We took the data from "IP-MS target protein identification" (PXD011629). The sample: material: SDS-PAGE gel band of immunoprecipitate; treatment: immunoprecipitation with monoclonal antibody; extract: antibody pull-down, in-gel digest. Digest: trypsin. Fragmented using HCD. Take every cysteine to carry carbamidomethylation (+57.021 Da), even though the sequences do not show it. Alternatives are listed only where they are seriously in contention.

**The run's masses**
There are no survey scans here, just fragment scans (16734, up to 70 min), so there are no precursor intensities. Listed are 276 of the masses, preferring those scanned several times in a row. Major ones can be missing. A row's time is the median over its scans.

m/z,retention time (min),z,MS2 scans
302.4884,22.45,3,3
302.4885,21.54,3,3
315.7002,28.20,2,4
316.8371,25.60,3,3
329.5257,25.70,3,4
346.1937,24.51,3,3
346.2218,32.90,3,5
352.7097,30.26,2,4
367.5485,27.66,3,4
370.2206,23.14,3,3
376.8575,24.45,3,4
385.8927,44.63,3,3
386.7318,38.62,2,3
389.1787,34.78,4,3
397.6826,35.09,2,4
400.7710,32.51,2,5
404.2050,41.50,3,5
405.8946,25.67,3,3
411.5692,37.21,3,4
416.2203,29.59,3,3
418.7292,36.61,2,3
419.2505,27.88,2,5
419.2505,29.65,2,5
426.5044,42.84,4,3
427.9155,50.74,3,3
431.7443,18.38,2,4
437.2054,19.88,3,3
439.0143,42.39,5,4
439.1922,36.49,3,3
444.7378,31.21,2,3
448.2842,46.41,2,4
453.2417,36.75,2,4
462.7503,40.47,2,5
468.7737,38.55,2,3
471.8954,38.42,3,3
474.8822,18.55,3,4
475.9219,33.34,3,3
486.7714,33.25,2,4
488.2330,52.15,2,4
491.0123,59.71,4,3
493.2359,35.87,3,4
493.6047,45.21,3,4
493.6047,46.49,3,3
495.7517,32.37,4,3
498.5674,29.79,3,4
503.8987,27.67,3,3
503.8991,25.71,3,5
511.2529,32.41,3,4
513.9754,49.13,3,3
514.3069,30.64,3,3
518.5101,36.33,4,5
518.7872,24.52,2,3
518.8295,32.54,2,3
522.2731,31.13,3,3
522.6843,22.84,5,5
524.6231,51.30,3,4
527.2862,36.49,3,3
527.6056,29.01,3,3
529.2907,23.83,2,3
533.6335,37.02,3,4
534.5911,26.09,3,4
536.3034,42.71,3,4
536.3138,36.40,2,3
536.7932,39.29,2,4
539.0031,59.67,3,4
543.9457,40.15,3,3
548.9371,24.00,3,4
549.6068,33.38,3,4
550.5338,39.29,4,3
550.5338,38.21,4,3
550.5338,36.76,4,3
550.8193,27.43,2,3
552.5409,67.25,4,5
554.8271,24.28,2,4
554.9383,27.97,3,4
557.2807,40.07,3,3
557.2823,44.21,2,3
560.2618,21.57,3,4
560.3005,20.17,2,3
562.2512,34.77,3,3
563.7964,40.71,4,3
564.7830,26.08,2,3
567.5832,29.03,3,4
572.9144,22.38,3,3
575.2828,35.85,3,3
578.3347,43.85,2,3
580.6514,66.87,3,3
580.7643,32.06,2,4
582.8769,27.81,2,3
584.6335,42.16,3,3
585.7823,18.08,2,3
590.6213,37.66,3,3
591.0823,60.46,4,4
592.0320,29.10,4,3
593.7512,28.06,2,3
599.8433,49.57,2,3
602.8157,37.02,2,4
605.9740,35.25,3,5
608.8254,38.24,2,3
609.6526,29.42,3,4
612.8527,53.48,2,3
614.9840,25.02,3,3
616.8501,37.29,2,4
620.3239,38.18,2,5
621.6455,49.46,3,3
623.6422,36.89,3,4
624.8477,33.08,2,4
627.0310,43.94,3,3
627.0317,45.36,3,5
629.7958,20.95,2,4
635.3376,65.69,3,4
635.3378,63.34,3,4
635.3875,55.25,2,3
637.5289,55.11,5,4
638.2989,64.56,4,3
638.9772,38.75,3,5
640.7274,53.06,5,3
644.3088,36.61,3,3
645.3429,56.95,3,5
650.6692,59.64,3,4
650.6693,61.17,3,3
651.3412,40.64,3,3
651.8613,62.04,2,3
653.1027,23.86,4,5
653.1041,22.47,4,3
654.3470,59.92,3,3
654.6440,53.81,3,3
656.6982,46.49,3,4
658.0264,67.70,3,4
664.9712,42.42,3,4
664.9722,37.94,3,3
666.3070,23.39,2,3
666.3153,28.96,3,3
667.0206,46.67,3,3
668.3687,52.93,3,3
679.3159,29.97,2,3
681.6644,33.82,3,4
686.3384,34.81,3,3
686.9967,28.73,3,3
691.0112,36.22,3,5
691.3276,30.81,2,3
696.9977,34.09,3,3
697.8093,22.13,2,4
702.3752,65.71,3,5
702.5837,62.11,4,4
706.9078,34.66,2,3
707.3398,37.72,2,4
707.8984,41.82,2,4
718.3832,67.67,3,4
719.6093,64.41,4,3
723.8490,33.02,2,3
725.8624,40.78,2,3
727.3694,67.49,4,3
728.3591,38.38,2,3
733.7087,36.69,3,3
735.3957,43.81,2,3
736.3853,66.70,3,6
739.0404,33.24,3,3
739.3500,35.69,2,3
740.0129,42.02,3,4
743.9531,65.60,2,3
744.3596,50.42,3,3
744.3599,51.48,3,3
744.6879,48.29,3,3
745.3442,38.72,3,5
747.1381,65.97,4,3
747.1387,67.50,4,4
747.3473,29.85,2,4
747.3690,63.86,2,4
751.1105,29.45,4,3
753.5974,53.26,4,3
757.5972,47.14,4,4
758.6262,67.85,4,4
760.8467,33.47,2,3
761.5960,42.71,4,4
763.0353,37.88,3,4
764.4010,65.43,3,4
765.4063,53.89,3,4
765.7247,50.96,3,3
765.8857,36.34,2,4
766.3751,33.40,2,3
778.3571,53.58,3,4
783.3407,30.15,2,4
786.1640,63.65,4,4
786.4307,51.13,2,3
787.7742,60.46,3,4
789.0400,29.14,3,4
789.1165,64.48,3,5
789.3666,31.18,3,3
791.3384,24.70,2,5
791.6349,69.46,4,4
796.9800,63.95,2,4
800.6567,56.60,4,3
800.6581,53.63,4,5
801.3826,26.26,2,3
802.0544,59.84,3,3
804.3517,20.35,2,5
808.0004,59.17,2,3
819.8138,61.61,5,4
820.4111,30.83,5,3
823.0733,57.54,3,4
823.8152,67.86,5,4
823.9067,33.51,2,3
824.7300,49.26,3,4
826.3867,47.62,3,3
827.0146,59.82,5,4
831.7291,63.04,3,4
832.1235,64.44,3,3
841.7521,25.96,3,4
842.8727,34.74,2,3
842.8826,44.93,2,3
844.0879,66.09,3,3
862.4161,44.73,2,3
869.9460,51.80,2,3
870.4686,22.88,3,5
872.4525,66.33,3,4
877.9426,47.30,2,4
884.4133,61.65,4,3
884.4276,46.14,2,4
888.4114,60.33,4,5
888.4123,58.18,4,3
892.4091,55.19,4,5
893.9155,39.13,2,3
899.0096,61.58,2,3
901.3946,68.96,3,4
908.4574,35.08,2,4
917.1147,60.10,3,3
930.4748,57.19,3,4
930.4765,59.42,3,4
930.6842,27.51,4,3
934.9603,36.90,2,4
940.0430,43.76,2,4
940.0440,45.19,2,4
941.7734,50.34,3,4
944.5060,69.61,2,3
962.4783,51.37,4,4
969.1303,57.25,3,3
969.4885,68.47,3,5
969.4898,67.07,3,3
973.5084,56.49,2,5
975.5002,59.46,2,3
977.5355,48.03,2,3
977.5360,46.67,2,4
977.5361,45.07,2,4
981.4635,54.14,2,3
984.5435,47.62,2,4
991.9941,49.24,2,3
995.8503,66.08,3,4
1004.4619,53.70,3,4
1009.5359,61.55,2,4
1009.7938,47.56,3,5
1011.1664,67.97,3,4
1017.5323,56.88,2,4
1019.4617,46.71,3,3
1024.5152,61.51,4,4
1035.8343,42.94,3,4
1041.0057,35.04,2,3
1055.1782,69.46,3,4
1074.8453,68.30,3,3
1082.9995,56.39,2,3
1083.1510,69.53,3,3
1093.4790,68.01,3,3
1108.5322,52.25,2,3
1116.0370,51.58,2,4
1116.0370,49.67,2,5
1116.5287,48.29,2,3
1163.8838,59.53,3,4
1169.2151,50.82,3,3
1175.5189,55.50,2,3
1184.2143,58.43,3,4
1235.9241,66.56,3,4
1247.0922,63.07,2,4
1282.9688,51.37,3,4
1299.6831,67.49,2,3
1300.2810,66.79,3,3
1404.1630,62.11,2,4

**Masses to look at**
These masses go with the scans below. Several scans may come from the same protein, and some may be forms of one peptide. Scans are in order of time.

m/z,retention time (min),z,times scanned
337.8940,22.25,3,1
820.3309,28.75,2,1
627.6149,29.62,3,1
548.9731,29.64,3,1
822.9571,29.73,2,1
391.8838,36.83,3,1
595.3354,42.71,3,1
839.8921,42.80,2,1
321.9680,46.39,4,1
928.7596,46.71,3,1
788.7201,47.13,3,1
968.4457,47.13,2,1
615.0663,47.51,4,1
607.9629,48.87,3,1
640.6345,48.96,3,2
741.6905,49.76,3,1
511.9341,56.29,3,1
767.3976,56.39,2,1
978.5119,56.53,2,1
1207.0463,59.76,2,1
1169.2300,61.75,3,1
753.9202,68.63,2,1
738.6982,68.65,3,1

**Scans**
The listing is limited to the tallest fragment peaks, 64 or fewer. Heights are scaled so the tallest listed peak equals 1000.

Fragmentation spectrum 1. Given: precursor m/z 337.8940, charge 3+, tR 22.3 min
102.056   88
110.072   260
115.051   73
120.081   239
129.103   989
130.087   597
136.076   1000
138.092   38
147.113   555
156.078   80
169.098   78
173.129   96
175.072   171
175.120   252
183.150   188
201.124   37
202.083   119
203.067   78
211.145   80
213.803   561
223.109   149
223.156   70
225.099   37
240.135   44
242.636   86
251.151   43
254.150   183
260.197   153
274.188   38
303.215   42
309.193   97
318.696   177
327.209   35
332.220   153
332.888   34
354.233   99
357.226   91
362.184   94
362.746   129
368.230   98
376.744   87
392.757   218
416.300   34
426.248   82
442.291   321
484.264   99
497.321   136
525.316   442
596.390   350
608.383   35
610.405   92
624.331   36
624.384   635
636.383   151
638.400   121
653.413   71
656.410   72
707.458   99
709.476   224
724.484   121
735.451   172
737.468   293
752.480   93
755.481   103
Possible peptides: unassigned

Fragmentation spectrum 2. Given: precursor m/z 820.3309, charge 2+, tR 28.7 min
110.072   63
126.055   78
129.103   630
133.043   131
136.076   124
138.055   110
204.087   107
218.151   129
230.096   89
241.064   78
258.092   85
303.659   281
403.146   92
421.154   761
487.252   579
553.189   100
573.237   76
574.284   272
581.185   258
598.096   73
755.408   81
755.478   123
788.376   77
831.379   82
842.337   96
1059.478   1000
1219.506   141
Possible peptides:
* CPYCPMEQSPGDAK [0.99]
Protein: E3 ubiquitin-protein transferase RMND5A (RMND5A, Q9H871, Homo sapiens)
Labelled peaks:
1059.478: y10+
421.154: b3+
129.103: y1-H2O+
487.252: y5+
574.284: y6+
581.185: b4+
1219.506: y11+
133.043: a1+
218.151: y2+
136.076: imm Y
553.189: a4+
403.146: b3-H2O+
230.096: a2+
258.092: b2+
831.379: y8+
573.237: int(PMEQS)

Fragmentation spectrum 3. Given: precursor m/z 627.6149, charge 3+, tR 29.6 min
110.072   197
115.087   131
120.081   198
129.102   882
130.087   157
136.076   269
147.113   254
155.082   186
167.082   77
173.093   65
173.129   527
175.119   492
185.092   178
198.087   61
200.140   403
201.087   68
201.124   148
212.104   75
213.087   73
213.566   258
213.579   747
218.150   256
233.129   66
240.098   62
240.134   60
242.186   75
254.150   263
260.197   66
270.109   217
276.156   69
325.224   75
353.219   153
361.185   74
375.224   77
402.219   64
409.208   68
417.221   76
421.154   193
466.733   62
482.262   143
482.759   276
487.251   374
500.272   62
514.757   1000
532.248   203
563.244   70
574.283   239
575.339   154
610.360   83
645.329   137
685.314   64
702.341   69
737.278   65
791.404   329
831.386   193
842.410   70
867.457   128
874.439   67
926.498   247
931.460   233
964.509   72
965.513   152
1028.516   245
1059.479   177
Relative to scan 2, the neutral mass is about 241.18 Da heavier. Recurring here: scan 2's y2+, y5+, y6+, y8+ and y10+.
Possible peptides:
* LKCPYCPMEQSPGDAK [0.99]
Protein: E3 ubiquitin-protein transferase RMND5A (RMND5A, Q9H871, Homo sapiens)
Labelled peaks:
129.102: y1-H2O+
200.140: y2-H2O+
487.251: y5+
136.076: imm Y
218.150: y2+
147.113: y1+
574.283: y6+
831.386: y8+
1059.479: y10+
130.087: y1-NH3+
201.124: y2-NH3+
242.186: b2+
702.341: y7+
402.219: b3+
685.314: y7-NH3+

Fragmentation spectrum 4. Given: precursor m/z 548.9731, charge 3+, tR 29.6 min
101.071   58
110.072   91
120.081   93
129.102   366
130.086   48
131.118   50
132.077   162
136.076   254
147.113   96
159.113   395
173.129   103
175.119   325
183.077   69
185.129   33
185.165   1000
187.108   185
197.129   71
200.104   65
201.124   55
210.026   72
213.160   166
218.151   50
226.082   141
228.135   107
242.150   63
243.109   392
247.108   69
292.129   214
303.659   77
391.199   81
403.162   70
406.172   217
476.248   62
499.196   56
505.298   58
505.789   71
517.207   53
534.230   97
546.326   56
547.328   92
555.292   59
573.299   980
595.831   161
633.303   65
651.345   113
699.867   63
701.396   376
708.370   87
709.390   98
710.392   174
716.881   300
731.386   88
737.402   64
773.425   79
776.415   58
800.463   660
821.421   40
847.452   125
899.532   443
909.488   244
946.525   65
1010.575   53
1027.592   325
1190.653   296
Possible peptides:
* VINQYQVVKPTAER [0.99]
Protein: Ubiquitin carboxyl-terminal hydrolase 10 (USP10, Q14694, Homo sapiens)
Labelled peaks:
185.165: a2+
573.299: y5+
800.463: y7+
899.532: y8+
243.109: int(NQ)
701.396: y6+
175.119: y1+
1027.592: y9+
716.881: y12++
1190.653: y10+
136.076: imm Y
406.172: int(NQY)
292.129: int(QY)
213.160: b2+
595.831: y10++
651.345: y11-NH3++
228.135: int(IN)
534.230: int(NQYQ)
708.370: y12-NH3++
391.199: int(YQV)
773.425: y13++
505.789: y9-NH3++
476.248: y4+
555.292: y5-H2O+
101.071: imm Q
505.298: y9-H2O++

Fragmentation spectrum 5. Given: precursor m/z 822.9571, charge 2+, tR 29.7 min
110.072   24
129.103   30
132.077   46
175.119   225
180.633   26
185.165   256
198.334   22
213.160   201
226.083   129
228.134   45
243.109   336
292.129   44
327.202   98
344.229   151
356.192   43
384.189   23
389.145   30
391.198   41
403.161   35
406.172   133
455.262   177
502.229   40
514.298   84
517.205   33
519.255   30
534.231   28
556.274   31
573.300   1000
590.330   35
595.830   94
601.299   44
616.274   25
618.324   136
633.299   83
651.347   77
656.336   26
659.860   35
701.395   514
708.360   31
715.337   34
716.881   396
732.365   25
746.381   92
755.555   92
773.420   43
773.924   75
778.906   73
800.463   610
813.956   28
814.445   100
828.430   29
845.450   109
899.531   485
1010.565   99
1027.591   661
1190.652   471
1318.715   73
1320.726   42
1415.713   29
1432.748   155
The same neutral mass as scan 4, at another charge and at about the same time. Shared peaks include that scan's y6+, y7+, y8+, y9+, y10+, y10++, y12++ and y13++.
Possible peptides:
* VINQYQVVKPTAER [0.99]
Protein: Ubiquitin carboxyl-terminal hydrolase 10 (USP10, Q14694, Homo sapiens)
Labelled peaks:
573.300: y5+
1027.591: y9+
800.463: y7+
701.395: y6+
899.531: y8+
1190.652: y10+
716.881: y12++
243.109: int(NQ)
185.165: a2+
175.119: y1+
213.160: b2+
455.262: b4+
1432.748: y12+
618.324: b5+
406.172: int(NQY)
845.450: b7+
814.445: parent-NH3++
1010.565: y9-NH3+
327.202: b3+
595.830: y10++
746.381: b6+
514.298: y9++
651.347: y11-NH3++
773.924: y13++ 13C
1318.715: y11+
228.134: int(IN)
292.129: int(QY)
601.299: b5-NH3+
356.192: int(INQ)
773.420: y13++
391.198: int(YQV)
590.330: a5+
659.860: y11++
556.274: y5-NH3+
519.255: int(INQY)
828.430: b7-NH3+
534.231: int(NQYQ)
813.956: parent-H2O++

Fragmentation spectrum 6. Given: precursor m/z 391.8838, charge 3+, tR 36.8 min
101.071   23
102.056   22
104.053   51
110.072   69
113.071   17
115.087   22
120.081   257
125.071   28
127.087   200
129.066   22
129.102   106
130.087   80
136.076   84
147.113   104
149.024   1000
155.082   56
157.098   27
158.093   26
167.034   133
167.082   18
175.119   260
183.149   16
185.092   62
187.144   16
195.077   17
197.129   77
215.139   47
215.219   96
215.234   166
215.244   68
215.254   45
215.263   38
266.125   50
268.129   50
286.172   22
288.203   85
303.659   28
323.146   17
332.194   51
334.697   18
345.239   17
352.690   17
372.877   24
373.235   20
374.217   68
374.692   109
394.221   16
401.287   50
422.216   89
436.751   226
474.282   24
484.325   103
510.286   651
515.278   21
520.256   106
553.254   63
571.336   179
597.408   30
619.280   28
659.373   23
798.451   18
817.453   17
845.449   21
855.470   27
Possible peptides:
* GPFGREELLR [0.99]
Protein: Rho guanine nucleotide exchange factor 2 (ARHGEF2, Q92974, Homo sapiens)
Labelled peaks:
510.286: y8++
175.119: y1+
120.081: imm F
436.751: y7++
127.087: a2+
288.203: y2+
155.082: b2+
401.287: y3+
855.470: y7-NH3+
158.093: y1-NH3+
372.877: y9+++
659.373: y5+
102.056: imm E
515.278: b5+
798.451: y6-NH3+

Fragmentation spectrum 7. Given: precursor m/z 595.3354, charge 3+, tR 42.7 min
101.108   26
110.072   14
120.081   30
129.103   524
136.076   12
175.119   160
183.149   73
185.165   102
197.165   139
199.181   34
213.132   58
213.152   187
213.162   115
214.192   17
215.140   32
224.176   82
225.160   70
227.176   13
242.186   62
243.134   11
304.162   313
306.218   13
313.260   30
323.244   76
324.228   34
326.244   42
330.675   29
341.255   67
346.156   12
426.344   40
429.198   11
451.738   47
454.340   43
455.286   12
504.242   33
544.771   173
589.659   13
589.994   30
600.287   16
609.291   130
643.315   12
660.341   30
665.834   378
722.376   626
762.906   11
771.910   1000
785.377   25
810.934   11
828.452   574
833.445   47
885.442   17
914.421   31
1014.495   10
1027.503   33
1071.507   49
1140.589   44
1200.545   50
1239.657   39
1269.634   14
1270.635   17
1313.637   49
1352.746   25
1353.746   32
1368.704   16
Possible peptides:
* KLVILEGELERAEER [0.99]
Protein: Tropomyosin alpha-4 chain (TPM4, P67936, Homo sapiens)
Labelled peaks:
771.910: y13++
722.376: y12++
828.452: y14++
665.834: y11++
304.162: y2+
544.771: y9++
175.119: y1+
609.291: y10++
213.162: int(LV)
185.165: int(LV-CO)
224.176: b2-H2O+
323.244: b3-H2O+
225.160: b2-NH3+
341.255: b3+
242.186: b2+
1200.545: y10-NH3+
1313.637: y11-NH3+
1071.507: y9-NH3+
451.738: y7++
454.340: b4+
326.244: int(LVI)
426.344: a4+
199.181: int(IL-CO)
324.228: b3-NH3+
504.242: y4+
215.140: int(LE-CO)
313.260: a3+
660.341: y5+
330.675: y5++
101.108: a1+
885.442: y7-NH3+
214.192: a2+
600.287: y10-H2O++
589.659: parent-NH3+++
227.176: int(IL)
455.286: int(VILE)
643.315: y5-NH3+
429.198: int(LEGE)
243.134: int(LE)
762.906: y13-H2O++
1014.495: y8-NH3+

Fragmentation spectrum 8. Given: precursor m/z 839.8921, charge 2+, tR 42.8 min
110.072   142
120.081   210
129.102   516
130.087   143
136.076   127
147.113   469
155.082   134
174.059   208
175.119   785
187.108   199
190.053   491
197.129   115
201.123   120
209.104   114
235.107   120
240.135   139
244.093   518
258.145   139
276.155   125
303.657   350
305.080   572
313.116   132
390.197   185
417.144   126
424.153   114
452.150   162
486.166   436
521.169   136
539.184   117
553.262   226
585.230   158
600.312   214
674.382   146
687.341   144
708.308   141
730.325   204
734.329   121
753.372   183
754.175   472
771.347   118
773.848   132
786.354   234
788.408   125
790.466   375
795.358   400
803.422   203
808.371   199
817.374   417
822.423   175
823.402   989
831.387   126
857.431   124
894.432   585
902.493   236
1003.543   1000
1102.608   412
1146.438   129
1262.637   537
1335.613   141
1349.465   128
Possible peptides:
* [+42.0106]-MDQCVTVERELEK [0.99]
Protein: E3 ubiquitin-protein transferase RMND5A (RMND5A, Q9H871, Homo sapiens)
Labelled peaks:
1003.543: y8+
1262.637: y10+
129.102: y1-H2O+
147.113: y1+
1102.608: y9+
902.493: y7+
174.059: b1+
803.422: y6+
753.372: y12++
674.382: y5+
687.341: y11-NH3++
130.087: y1-NH3+
258.145: y2-H2O+
417.144: b3+
831.387: parent-NH3++
276.155: y2+

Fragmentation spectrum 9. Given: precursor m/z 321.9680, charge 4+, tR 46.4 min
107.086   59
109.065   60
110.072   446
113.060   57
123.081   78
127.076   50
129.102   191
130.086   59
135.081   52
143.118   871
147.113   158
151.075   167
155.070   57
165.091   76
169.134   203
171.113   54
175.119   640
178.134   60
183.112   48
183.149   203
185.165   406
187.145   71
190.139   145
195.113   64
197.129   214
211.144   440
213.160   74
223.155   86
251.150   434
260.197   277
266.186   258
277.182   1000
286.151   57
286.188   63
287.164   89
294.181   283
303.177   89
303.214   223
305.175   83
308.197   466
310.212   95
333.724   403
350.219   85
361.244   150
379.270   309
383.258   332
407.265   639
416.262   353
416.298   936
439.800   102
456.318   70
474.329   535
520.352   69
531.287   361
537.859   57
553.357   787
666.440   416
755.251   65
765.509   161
Possible peptides:
* LPPVLVLHLKR [0.98]
Protein: Ubiquitin carboxyl-terminal hydrolase 10 (USP10, Q14694, Homo sapiens)
Labelled peaks:
277.182: y4++
416.298: y3+
553.357: y4+
175.119: y1+
407.265: b4+
308.197: b3+
110.072: imm H
211.144: b2+
251.150: int(LH)
666.440: y5+
185.165: int(VL-CO)
333.724: y5++
383.258: y6++
379.270: a4+
294.181: int(PPV)
303.214: y2+
197.129: int(PV)
169.134: int(PV-CO)
183.149: a2+
765.509: y6+
439.800: y7++
310.212: int(PVL)
223.155: int(LH-CO)
350.219: int(VLH)
213.160: int(VL)
520.352: b5+
195.113: int(PP)
286.188: y2-NH3+
537.859: y9++

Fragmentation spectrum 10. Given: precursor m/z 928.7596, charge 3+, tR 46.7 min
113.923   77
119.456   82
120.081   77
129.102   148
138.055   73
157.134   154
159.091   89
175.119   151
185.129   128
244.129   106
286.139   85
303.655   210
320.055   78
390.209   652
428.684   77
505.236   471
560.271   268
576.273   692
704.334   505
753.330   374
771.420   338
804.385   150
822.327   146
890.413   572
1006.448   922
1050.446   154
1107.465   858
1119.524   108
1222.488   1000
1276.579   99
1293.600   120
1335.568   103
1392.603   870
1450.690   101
Possible peptides:
* AIDKNFDSDISSVGIDGCWQADSQR [0.99]
Protein: E3 ubiquitin-protein transferase RMND5A (RMND5A, Q9H871, Homo sapiens)
Labelled peaks:
1222.488: y10+
1006.448: b9+
1392.603: y12+
1107.465: y9+
576.273: y5+
390.209: y3+
890.413: y7+
704.334: y6+
505.236: y4+
560.271: b10++
1050.446: y8+
157.134: a2+
175.119: y1+
804.385: b7+
185.129: b2+
1293.600: b12+
1119.524: b10+
244.129: int(DK)
1335.568: y11+
1276.579: b12-NH3+
159.091: imm W
286.139: int(GID)
120.081: imm F

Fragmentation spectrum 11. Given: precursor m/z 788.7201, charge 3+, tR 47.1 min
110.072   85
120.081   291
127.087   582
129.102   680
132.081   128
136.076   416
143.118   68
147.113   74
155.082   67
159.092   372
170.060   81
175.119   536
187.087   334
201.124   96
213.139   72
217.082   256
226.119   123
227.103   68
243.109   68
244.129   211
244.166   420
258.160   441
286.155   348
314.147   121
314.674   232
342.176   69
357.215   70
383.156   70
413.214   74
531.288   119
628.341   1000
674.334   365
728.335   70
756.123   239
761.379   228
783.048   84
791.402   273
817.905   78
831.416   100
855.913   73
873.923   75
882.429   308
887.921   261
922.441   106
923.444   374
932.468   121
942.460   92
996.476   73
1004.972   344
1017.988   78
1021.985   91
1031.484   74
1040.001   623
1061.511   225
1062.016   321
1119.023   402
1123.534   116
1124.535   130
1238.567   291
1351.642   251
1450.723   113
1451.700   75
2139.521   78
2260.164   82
Possible peptides:
* VWSEVNQAVLDYENRESTPK [0.98]
Protein: Glucose-induced degradation protein 8 homolog (GID8, Q9NWU2, Homo sapiens) (or a close relative)
Labelled peaks:
129.102: y1-H2O+
1040.001: y18++
258.160: a2+
244.166: y2+
136.076: imm Y
923.444: y16-NH3++
159.092: imm W
286.155: b2+
882.429: y15++
1238.567: y10+
1351.642: y11+
761.379: y13++
1124.535: y19-NH3++
314.147: int(NQA)
1123.534: y9+
1450.723: y12+
942.460: y8-H2O+
783.048: parent-NH3+++
873.923: y15-NH3++
147.113: y1+
413.214: int(VNQA)
1031.484: y18-NH3++
996.476: y17++
342.176: int(VNQ)

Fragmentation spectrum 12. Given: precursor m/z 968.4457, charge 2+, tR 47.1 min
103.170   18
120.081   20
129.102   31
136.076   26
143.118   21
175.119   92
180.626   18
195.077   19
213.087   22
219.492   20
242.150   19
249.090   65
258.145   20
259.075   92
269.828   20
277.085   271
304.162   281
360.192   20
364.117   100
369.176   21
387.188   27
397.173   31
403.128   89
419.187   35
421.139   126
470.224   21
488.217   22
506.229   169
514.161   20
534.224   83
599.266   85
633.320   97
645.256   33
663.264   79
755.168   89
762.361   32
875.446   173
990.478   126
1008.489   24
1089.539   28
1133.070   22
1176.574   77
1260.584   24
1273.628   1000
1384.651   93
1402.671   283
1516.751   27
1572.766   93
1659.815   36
Possible peptides:
* M[+15.9949]ESGIEPSVDLETLDER [0.99]
Protein: Glucose-induced degradation protein 8 homolog (GID8, Q9NWU2, Homo sapiens)
Labelled peaks:
1273.628: y11+
1402.671: y12+
304.162: y2+
277.085: b2+
875.446: y7+
506.229: a5+
990.478: y8+
421.139: b4+
364.117: b3+
633.320: y5+
1384.651: y12-H2O+
1572.766: y14+
259.075: b2-H2O+
175.119: y1+
403.128: b4-H2O+
599.266: b6-CH4SO+
534.224: b5+
663.264: b6+
1176.574: y10+
249.090: a2+
1659.815: y15+
419.187: y3+
645.256: b6-H2O+
762.361: y6+
1089.539: y9+
387.188: int(ESGI)
213.087: b2-CH4SO+
470.224: b5-CH4SO+
258.145: int(SGI)

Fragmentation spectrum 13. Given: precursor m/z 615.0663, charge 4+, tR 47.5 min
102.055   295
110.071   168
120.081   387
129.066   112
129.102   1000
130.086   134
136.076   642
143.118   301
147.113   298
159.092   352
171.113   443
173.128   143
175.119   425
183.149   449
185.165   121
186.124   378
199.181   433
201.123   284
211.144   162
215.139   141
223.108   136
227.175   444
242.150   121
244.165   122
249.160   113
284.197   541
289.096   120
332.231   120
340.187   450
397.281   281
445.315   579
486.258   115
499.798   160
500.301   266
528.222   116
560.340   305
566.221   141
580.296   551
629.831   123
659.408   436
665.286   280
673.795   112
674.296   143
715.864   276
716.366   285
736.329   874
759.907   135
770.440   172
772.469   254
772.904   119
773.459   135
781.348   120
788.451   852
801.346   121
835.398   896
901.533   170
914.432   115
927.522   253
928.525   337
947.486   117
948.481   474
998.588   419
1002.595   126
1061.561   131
Possible peptides:
* QCTGVWNQKDELPIEVDLGKK [0.99]
Protein: E3 ubiquitin-protein transferase RMND5A (RMND5A, Q9H871, Homo sapiens)
Labelled peaks:
129.102: y1-H2O+
835.398: b14++
788.451: y7+
445.315: y4+
340.187: int(ELP)
659.408: y6+
998.588: y9+
159.092: imm W
560.340: y5+
147.113: y1+
102.055: imm E
665.286: b11-NH3++
770.440: y7-H2O+
901.533: y8+
499.798: y9++
674.296: b11++ 13C
130.086: y1-NH3+
289.096: b2+
332.231: y3+
528.222: b5-H2O+
486.258: int(KDEL)
673.795: b11++

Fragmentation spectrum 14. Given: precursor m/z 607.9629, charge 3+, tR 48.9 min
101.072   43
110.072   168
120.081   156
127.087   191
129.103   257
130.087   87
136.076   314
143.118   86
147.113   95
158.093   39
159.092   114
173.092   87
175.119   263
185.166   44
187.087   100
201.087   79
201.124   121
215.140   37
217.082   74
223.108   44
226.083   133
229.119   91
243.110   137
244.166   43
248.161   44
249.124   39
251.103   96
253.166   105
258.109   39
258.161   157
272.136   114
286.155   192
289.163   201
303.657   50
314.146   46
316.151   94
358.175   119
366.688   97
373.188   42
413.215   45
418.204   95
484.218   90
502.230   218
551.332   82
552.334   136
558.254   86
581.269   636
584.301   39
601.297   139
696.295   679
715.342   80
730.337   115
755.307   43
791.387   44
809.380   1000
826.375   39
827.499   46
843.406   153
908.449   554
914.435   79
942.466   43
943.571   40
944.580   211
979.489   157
Relative to scan 11, this peptide measures about 542.27 Da lighter. Shared peaks include that scan's b2+. Moved by the same mass: scan 11's y9+ to 581.269 (y4+ here), y10+ to 696.295 (y5+ here), y11+ to 809.380 (y6+ here), y12+ to 908.449 (y7+ here).
Possible peptides:
* VWSEVNQAVLDYENR [0.99]
Protein: Glucose-induced degradation protein 8 homolog (GID8, Q9NWU2, Homo sapiens) (or a close relative)
Labelled peaks:
809.380: y6+
696.295: y5+
581.269: y4+
908.449: y7+
136.076: imm Y
175.119: y1+
502.230: b4+
289.163: y2+
286.155: b2+
258.161: a2+
979.489: y8+
843.406: b7+
601.297: b5+
243.110: int(NQ)
201.124: int(EV-CO)
272.136: y2-NH3+
159.092: imm W
418.204: y3+
316.151: int(SEV)
229.119: int(EV)
484.218: b4-H2O+
715.342: b6+
914.435: b8+
217.082: int(SE)
314.146: int(NQA)
413.215: int(VNQA)
101.072: imm Q
373.188: b3+
826.375: b7-NH3+
158.093: y1-NH3+

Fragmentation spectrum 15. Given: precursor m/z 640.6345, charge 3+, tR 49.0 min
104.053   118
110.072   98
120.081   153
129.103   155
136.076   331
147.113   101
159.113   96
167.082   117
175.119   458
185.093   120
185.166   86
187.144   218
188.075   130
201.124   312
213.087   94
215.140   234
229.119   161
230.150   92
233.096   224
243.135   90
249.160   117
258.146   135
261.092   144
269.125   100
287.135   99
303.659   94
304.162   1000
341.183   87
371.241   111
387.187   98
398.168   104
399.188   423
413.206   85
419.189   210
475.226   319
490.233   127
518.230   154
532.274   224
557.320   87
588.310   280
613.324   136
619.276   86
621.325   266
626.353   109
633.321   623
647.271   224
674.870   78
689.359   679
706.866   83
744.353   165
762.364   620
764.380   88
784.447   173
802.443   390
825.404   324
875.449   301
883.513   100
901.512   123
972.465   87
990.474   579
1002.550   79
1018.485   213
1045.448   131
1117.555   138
Compared with scan 12, this peptide measures about 16.00 Da lighter. Recurring here: scan 12's y1+, y2+, y3+, y5+, y6+, y7+ and y8+. Moved by the same mass: that scan's b2+ to 261.092, b5+ to 518.230, b6+ to 647.271.
Possible peptides:
* MESGIEPSVDLETLDER [0.99]
Protein: Glucose-induced degradation protein 8 homolog (GID8, Q9NWU2, Homo sapiens)
Labelled peaks:
304.162: y2+
633.321: y5+
762.364: y6+
990.474: y8+
175.119: y1+
399.188: int(PSVD)
201.124: int(DL-CO)
875.449: y7+
215.140: int(TL)
532.274: y4+
647.271: b6+
233.096: a2+
187.144: int(TL-CO)
419.189: y3+
744.353: y6-H2O+
229.119: int(DL)
518.230: b5+
261.092: b2+
258.146: int(SGI)
1045.448: b10+
490.233: a5+
185.093: int(PS)
104.053: imm M
167.082: int(PS-H2O)
287.135: y2-NH3+
387.187: int(ESGI)
243.135: int(IE)
972.465: y8-H2O+
619.276: a6+
413.206: int(EPSV)

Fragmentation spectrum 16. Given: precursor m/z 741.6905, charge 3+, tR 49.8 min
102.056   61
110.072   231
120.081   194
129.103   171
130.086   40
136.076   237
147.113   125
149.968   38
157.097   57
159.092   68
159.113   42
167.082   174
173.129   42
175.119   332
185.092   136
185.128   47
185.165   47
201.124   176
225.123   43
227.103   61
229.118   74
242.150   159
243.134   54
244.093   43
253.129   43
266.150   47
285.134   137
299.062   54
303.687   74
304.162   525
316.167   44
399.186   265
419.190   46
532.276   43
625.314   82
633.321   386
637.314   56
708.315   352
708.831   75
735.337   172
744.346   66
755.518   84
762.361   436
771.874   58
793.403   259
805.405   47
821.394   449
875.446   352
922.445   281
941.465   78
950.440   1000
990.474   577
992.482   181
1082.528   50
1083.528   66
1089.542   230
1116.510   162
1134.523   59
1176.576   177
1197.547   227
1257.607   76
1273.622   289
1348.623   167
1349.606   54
Compared with scan 15, this peptide measures about 303.17 Da heavier. Shared peaks include that scan's y1+, y2+, y3+, y4+, y5+, y6+, y7+ and y8+. Shifted by that mass: scan 15's b5+ to 821.394 (b7+ here), b6+ to 950.440 (b8+ here), b10+ to 1348.623 (b12+ here).
Possible peptides:
* FRMESGIEPSVDLETLDER [0.99]
Protein: Glucose-induced degradation protein 8 homolog (GID8, Q9NWU2, Homo sapiens)
Labelled peaks:
950.440: b8+
990.474: y8+
304.162: y2+
821.394: b7+
762.361: y6+
633.321: y5+
708.315: b6+
875.446: y7+
175.119: y1+
1273.622: y11+
922.445: a8+
399.186: int(PSVD)
793.403: a7+
1089.542: y9+
120.081: imm F
1176.576: y10+
201.124: int(DL-CO)
167.082: int(PS-H2O)
1348.623: b12+
1116.510: b10-H2O+
185.092: int(PS)
229.118: int(DL)
744.346: y6-H2O+
227.103: int(EP)
102.056: imm E
1134.523: b10+
157.097: int(PS-CO)
637.314: y11++
243.134: int(IE)
419.190: y3+
225.123: int(IE-H2O)
532.276: y4+

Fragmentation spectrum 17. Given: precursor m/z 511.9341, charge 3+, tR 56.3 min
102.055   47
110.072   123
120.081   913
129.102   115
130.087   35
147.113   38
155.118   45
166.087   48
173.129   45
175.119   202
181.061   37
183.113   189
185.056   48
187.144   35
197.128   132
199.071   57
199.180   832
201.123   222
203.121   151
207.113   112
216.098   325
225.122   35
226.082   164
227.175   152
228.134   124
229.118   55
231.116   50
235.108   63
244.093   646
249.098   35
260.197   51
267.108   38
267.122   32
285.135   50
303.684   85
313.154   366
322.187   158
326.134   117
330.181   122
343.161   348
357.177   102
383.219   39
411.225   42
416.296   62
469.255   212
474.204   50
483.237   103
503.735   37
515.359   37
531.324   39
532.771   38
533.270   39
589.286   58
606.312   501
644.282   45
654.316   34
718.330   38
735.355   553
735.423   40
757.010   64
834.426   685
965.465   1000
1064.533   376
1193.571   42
Possible peptides:
* LLNEVMVEHFFR [0.99]
Protein: E3 ubiquitin-protein transferase RMND5A (RMND5A, Q9H871, Homo sapiens)
Labelled peaks:
965.465: y7+
120.081: imm F
199.180: a2+
834.426: y6+
244.093: int(NE)
735.355: y5+
606.312: y4+
1064.533: y8+
343.161: int(NEV)
216.098: int(NE-CO)
201.123: int(EV-CO)
469.255: y3+
175.119: y1+
226.082: int(NE-H2O)
322.187: y2+
227.175: b2+
203.121: int(VM-CO)
228.134: int(LN)
110.072: imm H
483.237: y7++
357.177: int(LNE)
589.286: y4-NH3+
229.118: int(EV)
474.204: int(NEVM)
231.116: int(VM)
285.135: int(HF)
102.055: imm E
1193.571: y9+
533.270: b9++
718.330: y5-NH3+
267.108: int(EH)
532.771: y8++
249.098: int(EH-H2O)
654.316: y10++

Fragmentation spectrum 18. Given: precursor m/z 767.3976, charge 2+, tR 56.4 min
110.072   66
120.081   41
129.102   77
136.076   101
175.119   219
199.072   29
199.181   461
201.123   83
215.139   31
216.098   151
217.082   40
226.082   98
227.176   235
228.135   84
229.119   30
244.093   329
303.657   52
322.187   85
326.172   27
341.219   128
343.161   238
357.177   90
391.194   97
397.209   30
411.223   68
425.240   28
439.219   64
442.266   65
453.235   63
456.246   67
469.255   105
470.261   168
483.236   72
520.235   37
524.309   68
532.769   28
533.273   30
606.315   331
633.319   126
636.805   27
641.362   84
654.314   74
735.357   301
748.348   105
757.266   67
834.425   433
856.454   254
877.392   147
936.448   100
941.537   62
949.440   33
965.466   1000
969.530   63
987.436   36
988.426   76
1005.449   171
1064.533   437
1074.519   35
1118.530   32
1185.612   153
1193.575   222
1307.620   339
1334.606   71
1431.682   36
The same neutral mass as scan 17, in a different charge state and at about the same time. Recurring here: that scan's y5+, y6+, y7+, y7++, y8+, y8++, y9+ and y10++.
Possible peptides:
* LLNEVMVEHFFR [0.99]
Protein: E3 ubiquitin-protein transferase RMND5A (RMND5A, Q9H871, Homo sapiens)
Labelled peaks:
965.466: y7+
199.181: a2+
1064.533: y8+
834.425: y6+
1307.620: y10+
606.315: y4+
244.093: int(NE)
735.357: y5+
343.161: int(NEV)
227.176: b2+
1193.575: y9+
175.119: y1+
470.261: b4+
216.098: int(NE-CO)
341.219: b3+
469.255: y3+
226.082: int(NE-H2O)
357.177: int(LNE)
322.187: y2+
228.135: int(LN)
201.123: int(EV-CO)
654.314: y10++
483.236: y7++
456.246: int(LNEV)
110.072: imm H
442.266: a4+
453.235: b4-NH3+
120.081: imm F
533.273: b9++
229.119: int(EV)
532.769: y8++
Probably mixed in: IRELESQISELQEDLESER, charge 3, m/z 768.38; its peaks: y3+ 391.194, y4+ 520.235, y5+ 633.319, b5+ 641.362, y6+ 748.348, b7+ 856.454, y7+ 877.392, b8+ 969.530, y8+ 1005.449, y9+ 1118.530, b10+ 1185.612, y11+ 1334.606

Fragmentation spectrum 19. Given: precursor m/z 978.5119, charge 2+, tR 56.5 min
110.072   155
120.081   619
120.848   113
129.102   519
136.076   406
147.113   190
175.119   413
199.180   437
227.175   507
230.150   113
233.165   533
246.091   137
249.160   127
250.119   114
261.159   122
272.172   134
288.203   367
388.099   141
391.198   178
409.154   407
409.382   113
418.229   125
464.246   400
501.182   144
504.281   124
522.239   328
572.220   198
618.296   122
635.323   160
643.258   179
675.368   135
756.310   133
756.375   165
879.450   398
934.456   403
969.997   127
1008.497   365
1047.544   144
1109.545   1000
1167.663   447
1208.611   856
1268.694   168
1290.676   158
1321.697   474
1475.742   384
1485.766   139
Possible peptides:
* LIMNYLVTEGFKEAAEK [0.99]
Protein: Glucose-induced degradation protein 8 homolog (GID8, Q9NWU2, Homo sapiens) (or a close relative)
Labelled peaks:
1109.545: y10+
1208.611: y11+
120.081: imm F
129.102: y1-H2O+
227.175: b2+
1321.697: y12+
199.180: a2+
409.154: int(MNY)
136.076: imm Y
879.450: y8+
1008.497: y9+
522.239: int(IMNY)
147.113: y1+
391.198: int(NYL)
635.323: b5+
246.091: int(MN)
675.368: y6+
969.997: parent-NH3++
418.229: y4+
618.296: b5-NH3+

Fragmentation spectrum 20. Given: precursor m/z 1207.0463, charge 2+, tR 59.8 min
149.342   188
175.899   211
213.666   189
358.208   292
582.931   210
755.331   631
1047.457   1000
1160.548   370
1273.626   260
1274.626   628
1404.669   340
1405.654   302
Possible peptides:
* YDIDTNTWMLLSEDTAADGGPK [0.60]
Protein: Muskelin (MKLN1, Q9UL63, Homo sapiens), if the peptide is right
Labelled peaks:
1047.457: y11+
1160.548: y12+
1404.669: y14+
358.208: y4+
1273.626: y13+

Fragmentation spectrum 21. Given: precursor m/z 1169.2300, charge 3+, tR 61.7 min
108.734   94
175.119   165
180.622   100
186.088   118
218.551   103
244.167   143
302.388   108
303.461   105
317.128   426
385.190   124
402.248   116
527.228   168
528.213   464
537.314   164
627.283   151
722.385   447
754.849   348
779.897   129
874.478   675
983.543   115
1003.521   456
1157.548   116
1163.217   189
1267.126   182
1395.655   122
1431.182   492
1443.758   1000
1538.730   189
Possible peptides:
* QGMLDVAEELCQESGLSVDPSQKEPFVELNR picked at isotope +1 [0.90]
Protein: E3 ubiquitin-protein transferase RMND5A (RMND5A, Q9H871, Homo sapiens)
Labelled peaks:
1443.758: y12+
874.478: y7+
1431.182: y25++
528.213: b5-NH3+
1003.521: y8+
722.385: y12++
317.128: b3+
1163.217: parent-NH3+++
527.228: b5-H2O+
175.119: y1+
627.283: b6-NH3+
779.897: y13++
1395.655: y24++
186.088: b2+
402.248: y3+

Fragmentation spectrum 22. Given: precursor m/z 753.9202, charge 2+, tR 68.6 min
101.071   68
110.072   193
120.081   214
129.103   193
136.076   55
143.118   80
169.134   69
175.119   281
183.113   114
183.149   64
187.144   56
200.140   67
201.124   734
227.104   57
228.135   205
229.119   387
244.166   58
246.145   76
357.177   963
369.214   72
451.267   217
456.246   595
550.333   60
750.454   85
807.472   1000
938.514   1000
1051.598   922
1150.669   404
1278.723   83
Possible peptides:
* DIQVLMGSLVYLR [0.99]
Protein: E3 ubiquitin-protein transferase RMND5A (RMND5A, Q9H871, Homo sapiens)
Labelled peaks:
807.472: y7+
938.514: y8+
357.177: b3+
1051.598: y9+
201.124: a2+
456.246: b4+
1150.669: y10+
229.119: b2+
175.119: y1+
451.267: y3+
228.135: int(QV)
750.454: y6+
1278.723: y11+
101.071: imm Q
200.140: int(QV-CO)
550.333: y4+
136.076: imm Y

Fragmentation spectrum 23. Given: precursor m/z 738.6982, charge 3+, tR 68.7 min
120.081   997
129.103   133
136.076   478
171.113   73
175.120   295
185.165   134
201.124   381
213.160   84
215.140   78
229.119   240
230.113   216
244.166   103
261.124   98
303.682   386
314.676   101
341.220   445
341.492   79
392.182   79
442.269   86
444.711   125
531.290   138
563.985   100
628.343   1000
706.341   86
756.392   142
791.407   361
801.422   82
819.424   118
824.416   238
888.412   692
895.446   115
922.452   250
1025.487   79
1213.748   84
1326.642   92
Possible peptides:
* TQLFDTLVNFFPDSM[+15.9949]TPPK [0.90]
Protein: Muskelin (MKLN1, Q9UL63, Homo sapiens)
Labelled peaks:
120.081: imm F
888.412: y8+
341.220: y3+
824.416: y8-CH4SO+
230.113: b2+
129.103: y1-H2O+
444.711: y8++
819.424: b7+
244.166: y2+
442.269: y4+
706.341: b6+
801.422: b7-H2O+
171.113: y3++
Probably mixed in: DLYANTVLSGGTTMYPGIADR, charge 3, m/z 739.03; its peaks: y1+ 175.120, b2+ 229.119, b3+ 392.182, y5+ 531.290, y6+ 628.343, y7+ 791.407, y8+ 922.452

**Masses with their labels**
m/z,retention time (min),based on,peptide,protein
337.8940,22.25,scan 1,unknown,-
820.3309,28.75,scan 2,CPYCPMEQSPGDAK,RMND5A
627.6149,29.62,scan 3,LKCPYCPMEQSPGDAK,RMND5A
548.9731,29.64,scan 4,VINQYQVVKPTAER,USP10
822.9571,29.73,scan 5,VINQYQVVKPTAER,USP10
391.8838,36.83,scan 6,GPFGREELLR,ARHGEF2
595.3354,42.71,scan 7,KLVILEGELERAEER,TPM4
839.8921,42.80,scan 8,[+42.0106]-MDQCVTVERELEK,RMND5A
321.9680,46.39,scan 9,LPPVLVLHLKR,USP10
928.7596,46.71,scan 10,AIDKNFDSDISSVGIDGCWQADSQR,RMND5A
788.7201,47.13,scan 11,VWSEVNQAVLDYENRESTPK,GID8 (or a close relative)
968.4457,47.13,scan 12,M[+15.9949]ESGIEPSVDLETLDER,GID8
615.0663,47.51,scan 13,QCTGVWNQKDELPIEVDLGKK,RMND5A
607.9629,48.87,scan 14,VWSEVNQAVLDYENR,GID8 (or a close relative)
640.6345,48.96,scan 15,MESGIEPSVDLETLDER,GID8
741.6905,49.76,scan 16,FRMESGIEPSVDLETLDER,GID8
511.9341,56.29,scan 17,LLNEVMVEHFFR,RMND5A
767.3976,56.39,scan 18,LLNEVMVEHFFR,RMND5A
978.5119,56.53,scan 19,LIMNYLVTEGFKEAAEK,GID8 (or a close relative)
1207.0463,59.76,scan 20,YDIDTNTWMLLSEDTAADGGPK (uncertain),"MKLN1, if the peptide is right"
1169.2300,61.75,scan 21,QGMLDVAEELCQESGLSVDPSQKEPFVELNR picked at isotope +1,RMND5A
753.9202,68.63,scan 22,DIQVLMGSLVYLR,RMND5A
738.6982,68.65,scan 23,TQLFDTLVNFFPDSM[+15.9949]TPPK,MKLN1

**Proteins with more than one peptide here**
- Scans 2, 3, 8, 10, 13, 17, 18, 21 and 22: 8 peptides of E3 ubiquitin-protein transferase RMND5A (RMND5A, Q9H871, Homo sapiens). These scans cover residues 1-13, 92-159, 230-242, 307-327 and 372-387 of its 391 residues.
- Scans 4, 5 and 9: 2 peptides of Ubiquitin carboxyl-terminal hydrolase 10 (USP10, Q14694, Homo sapiens). These scans cover residues 678-688 and 772-785 of its 798 residues.
- Scans 11, 12, 14, 15, 16 and 19: 5 peptides of Glucose-induced degradation protein 8 homolog (GID8, Q9NWU2, Homo sapiens). These scans cover residues 32-67 and 172-191 of its 228 residues. 3 of the peptides could also come from a close relative.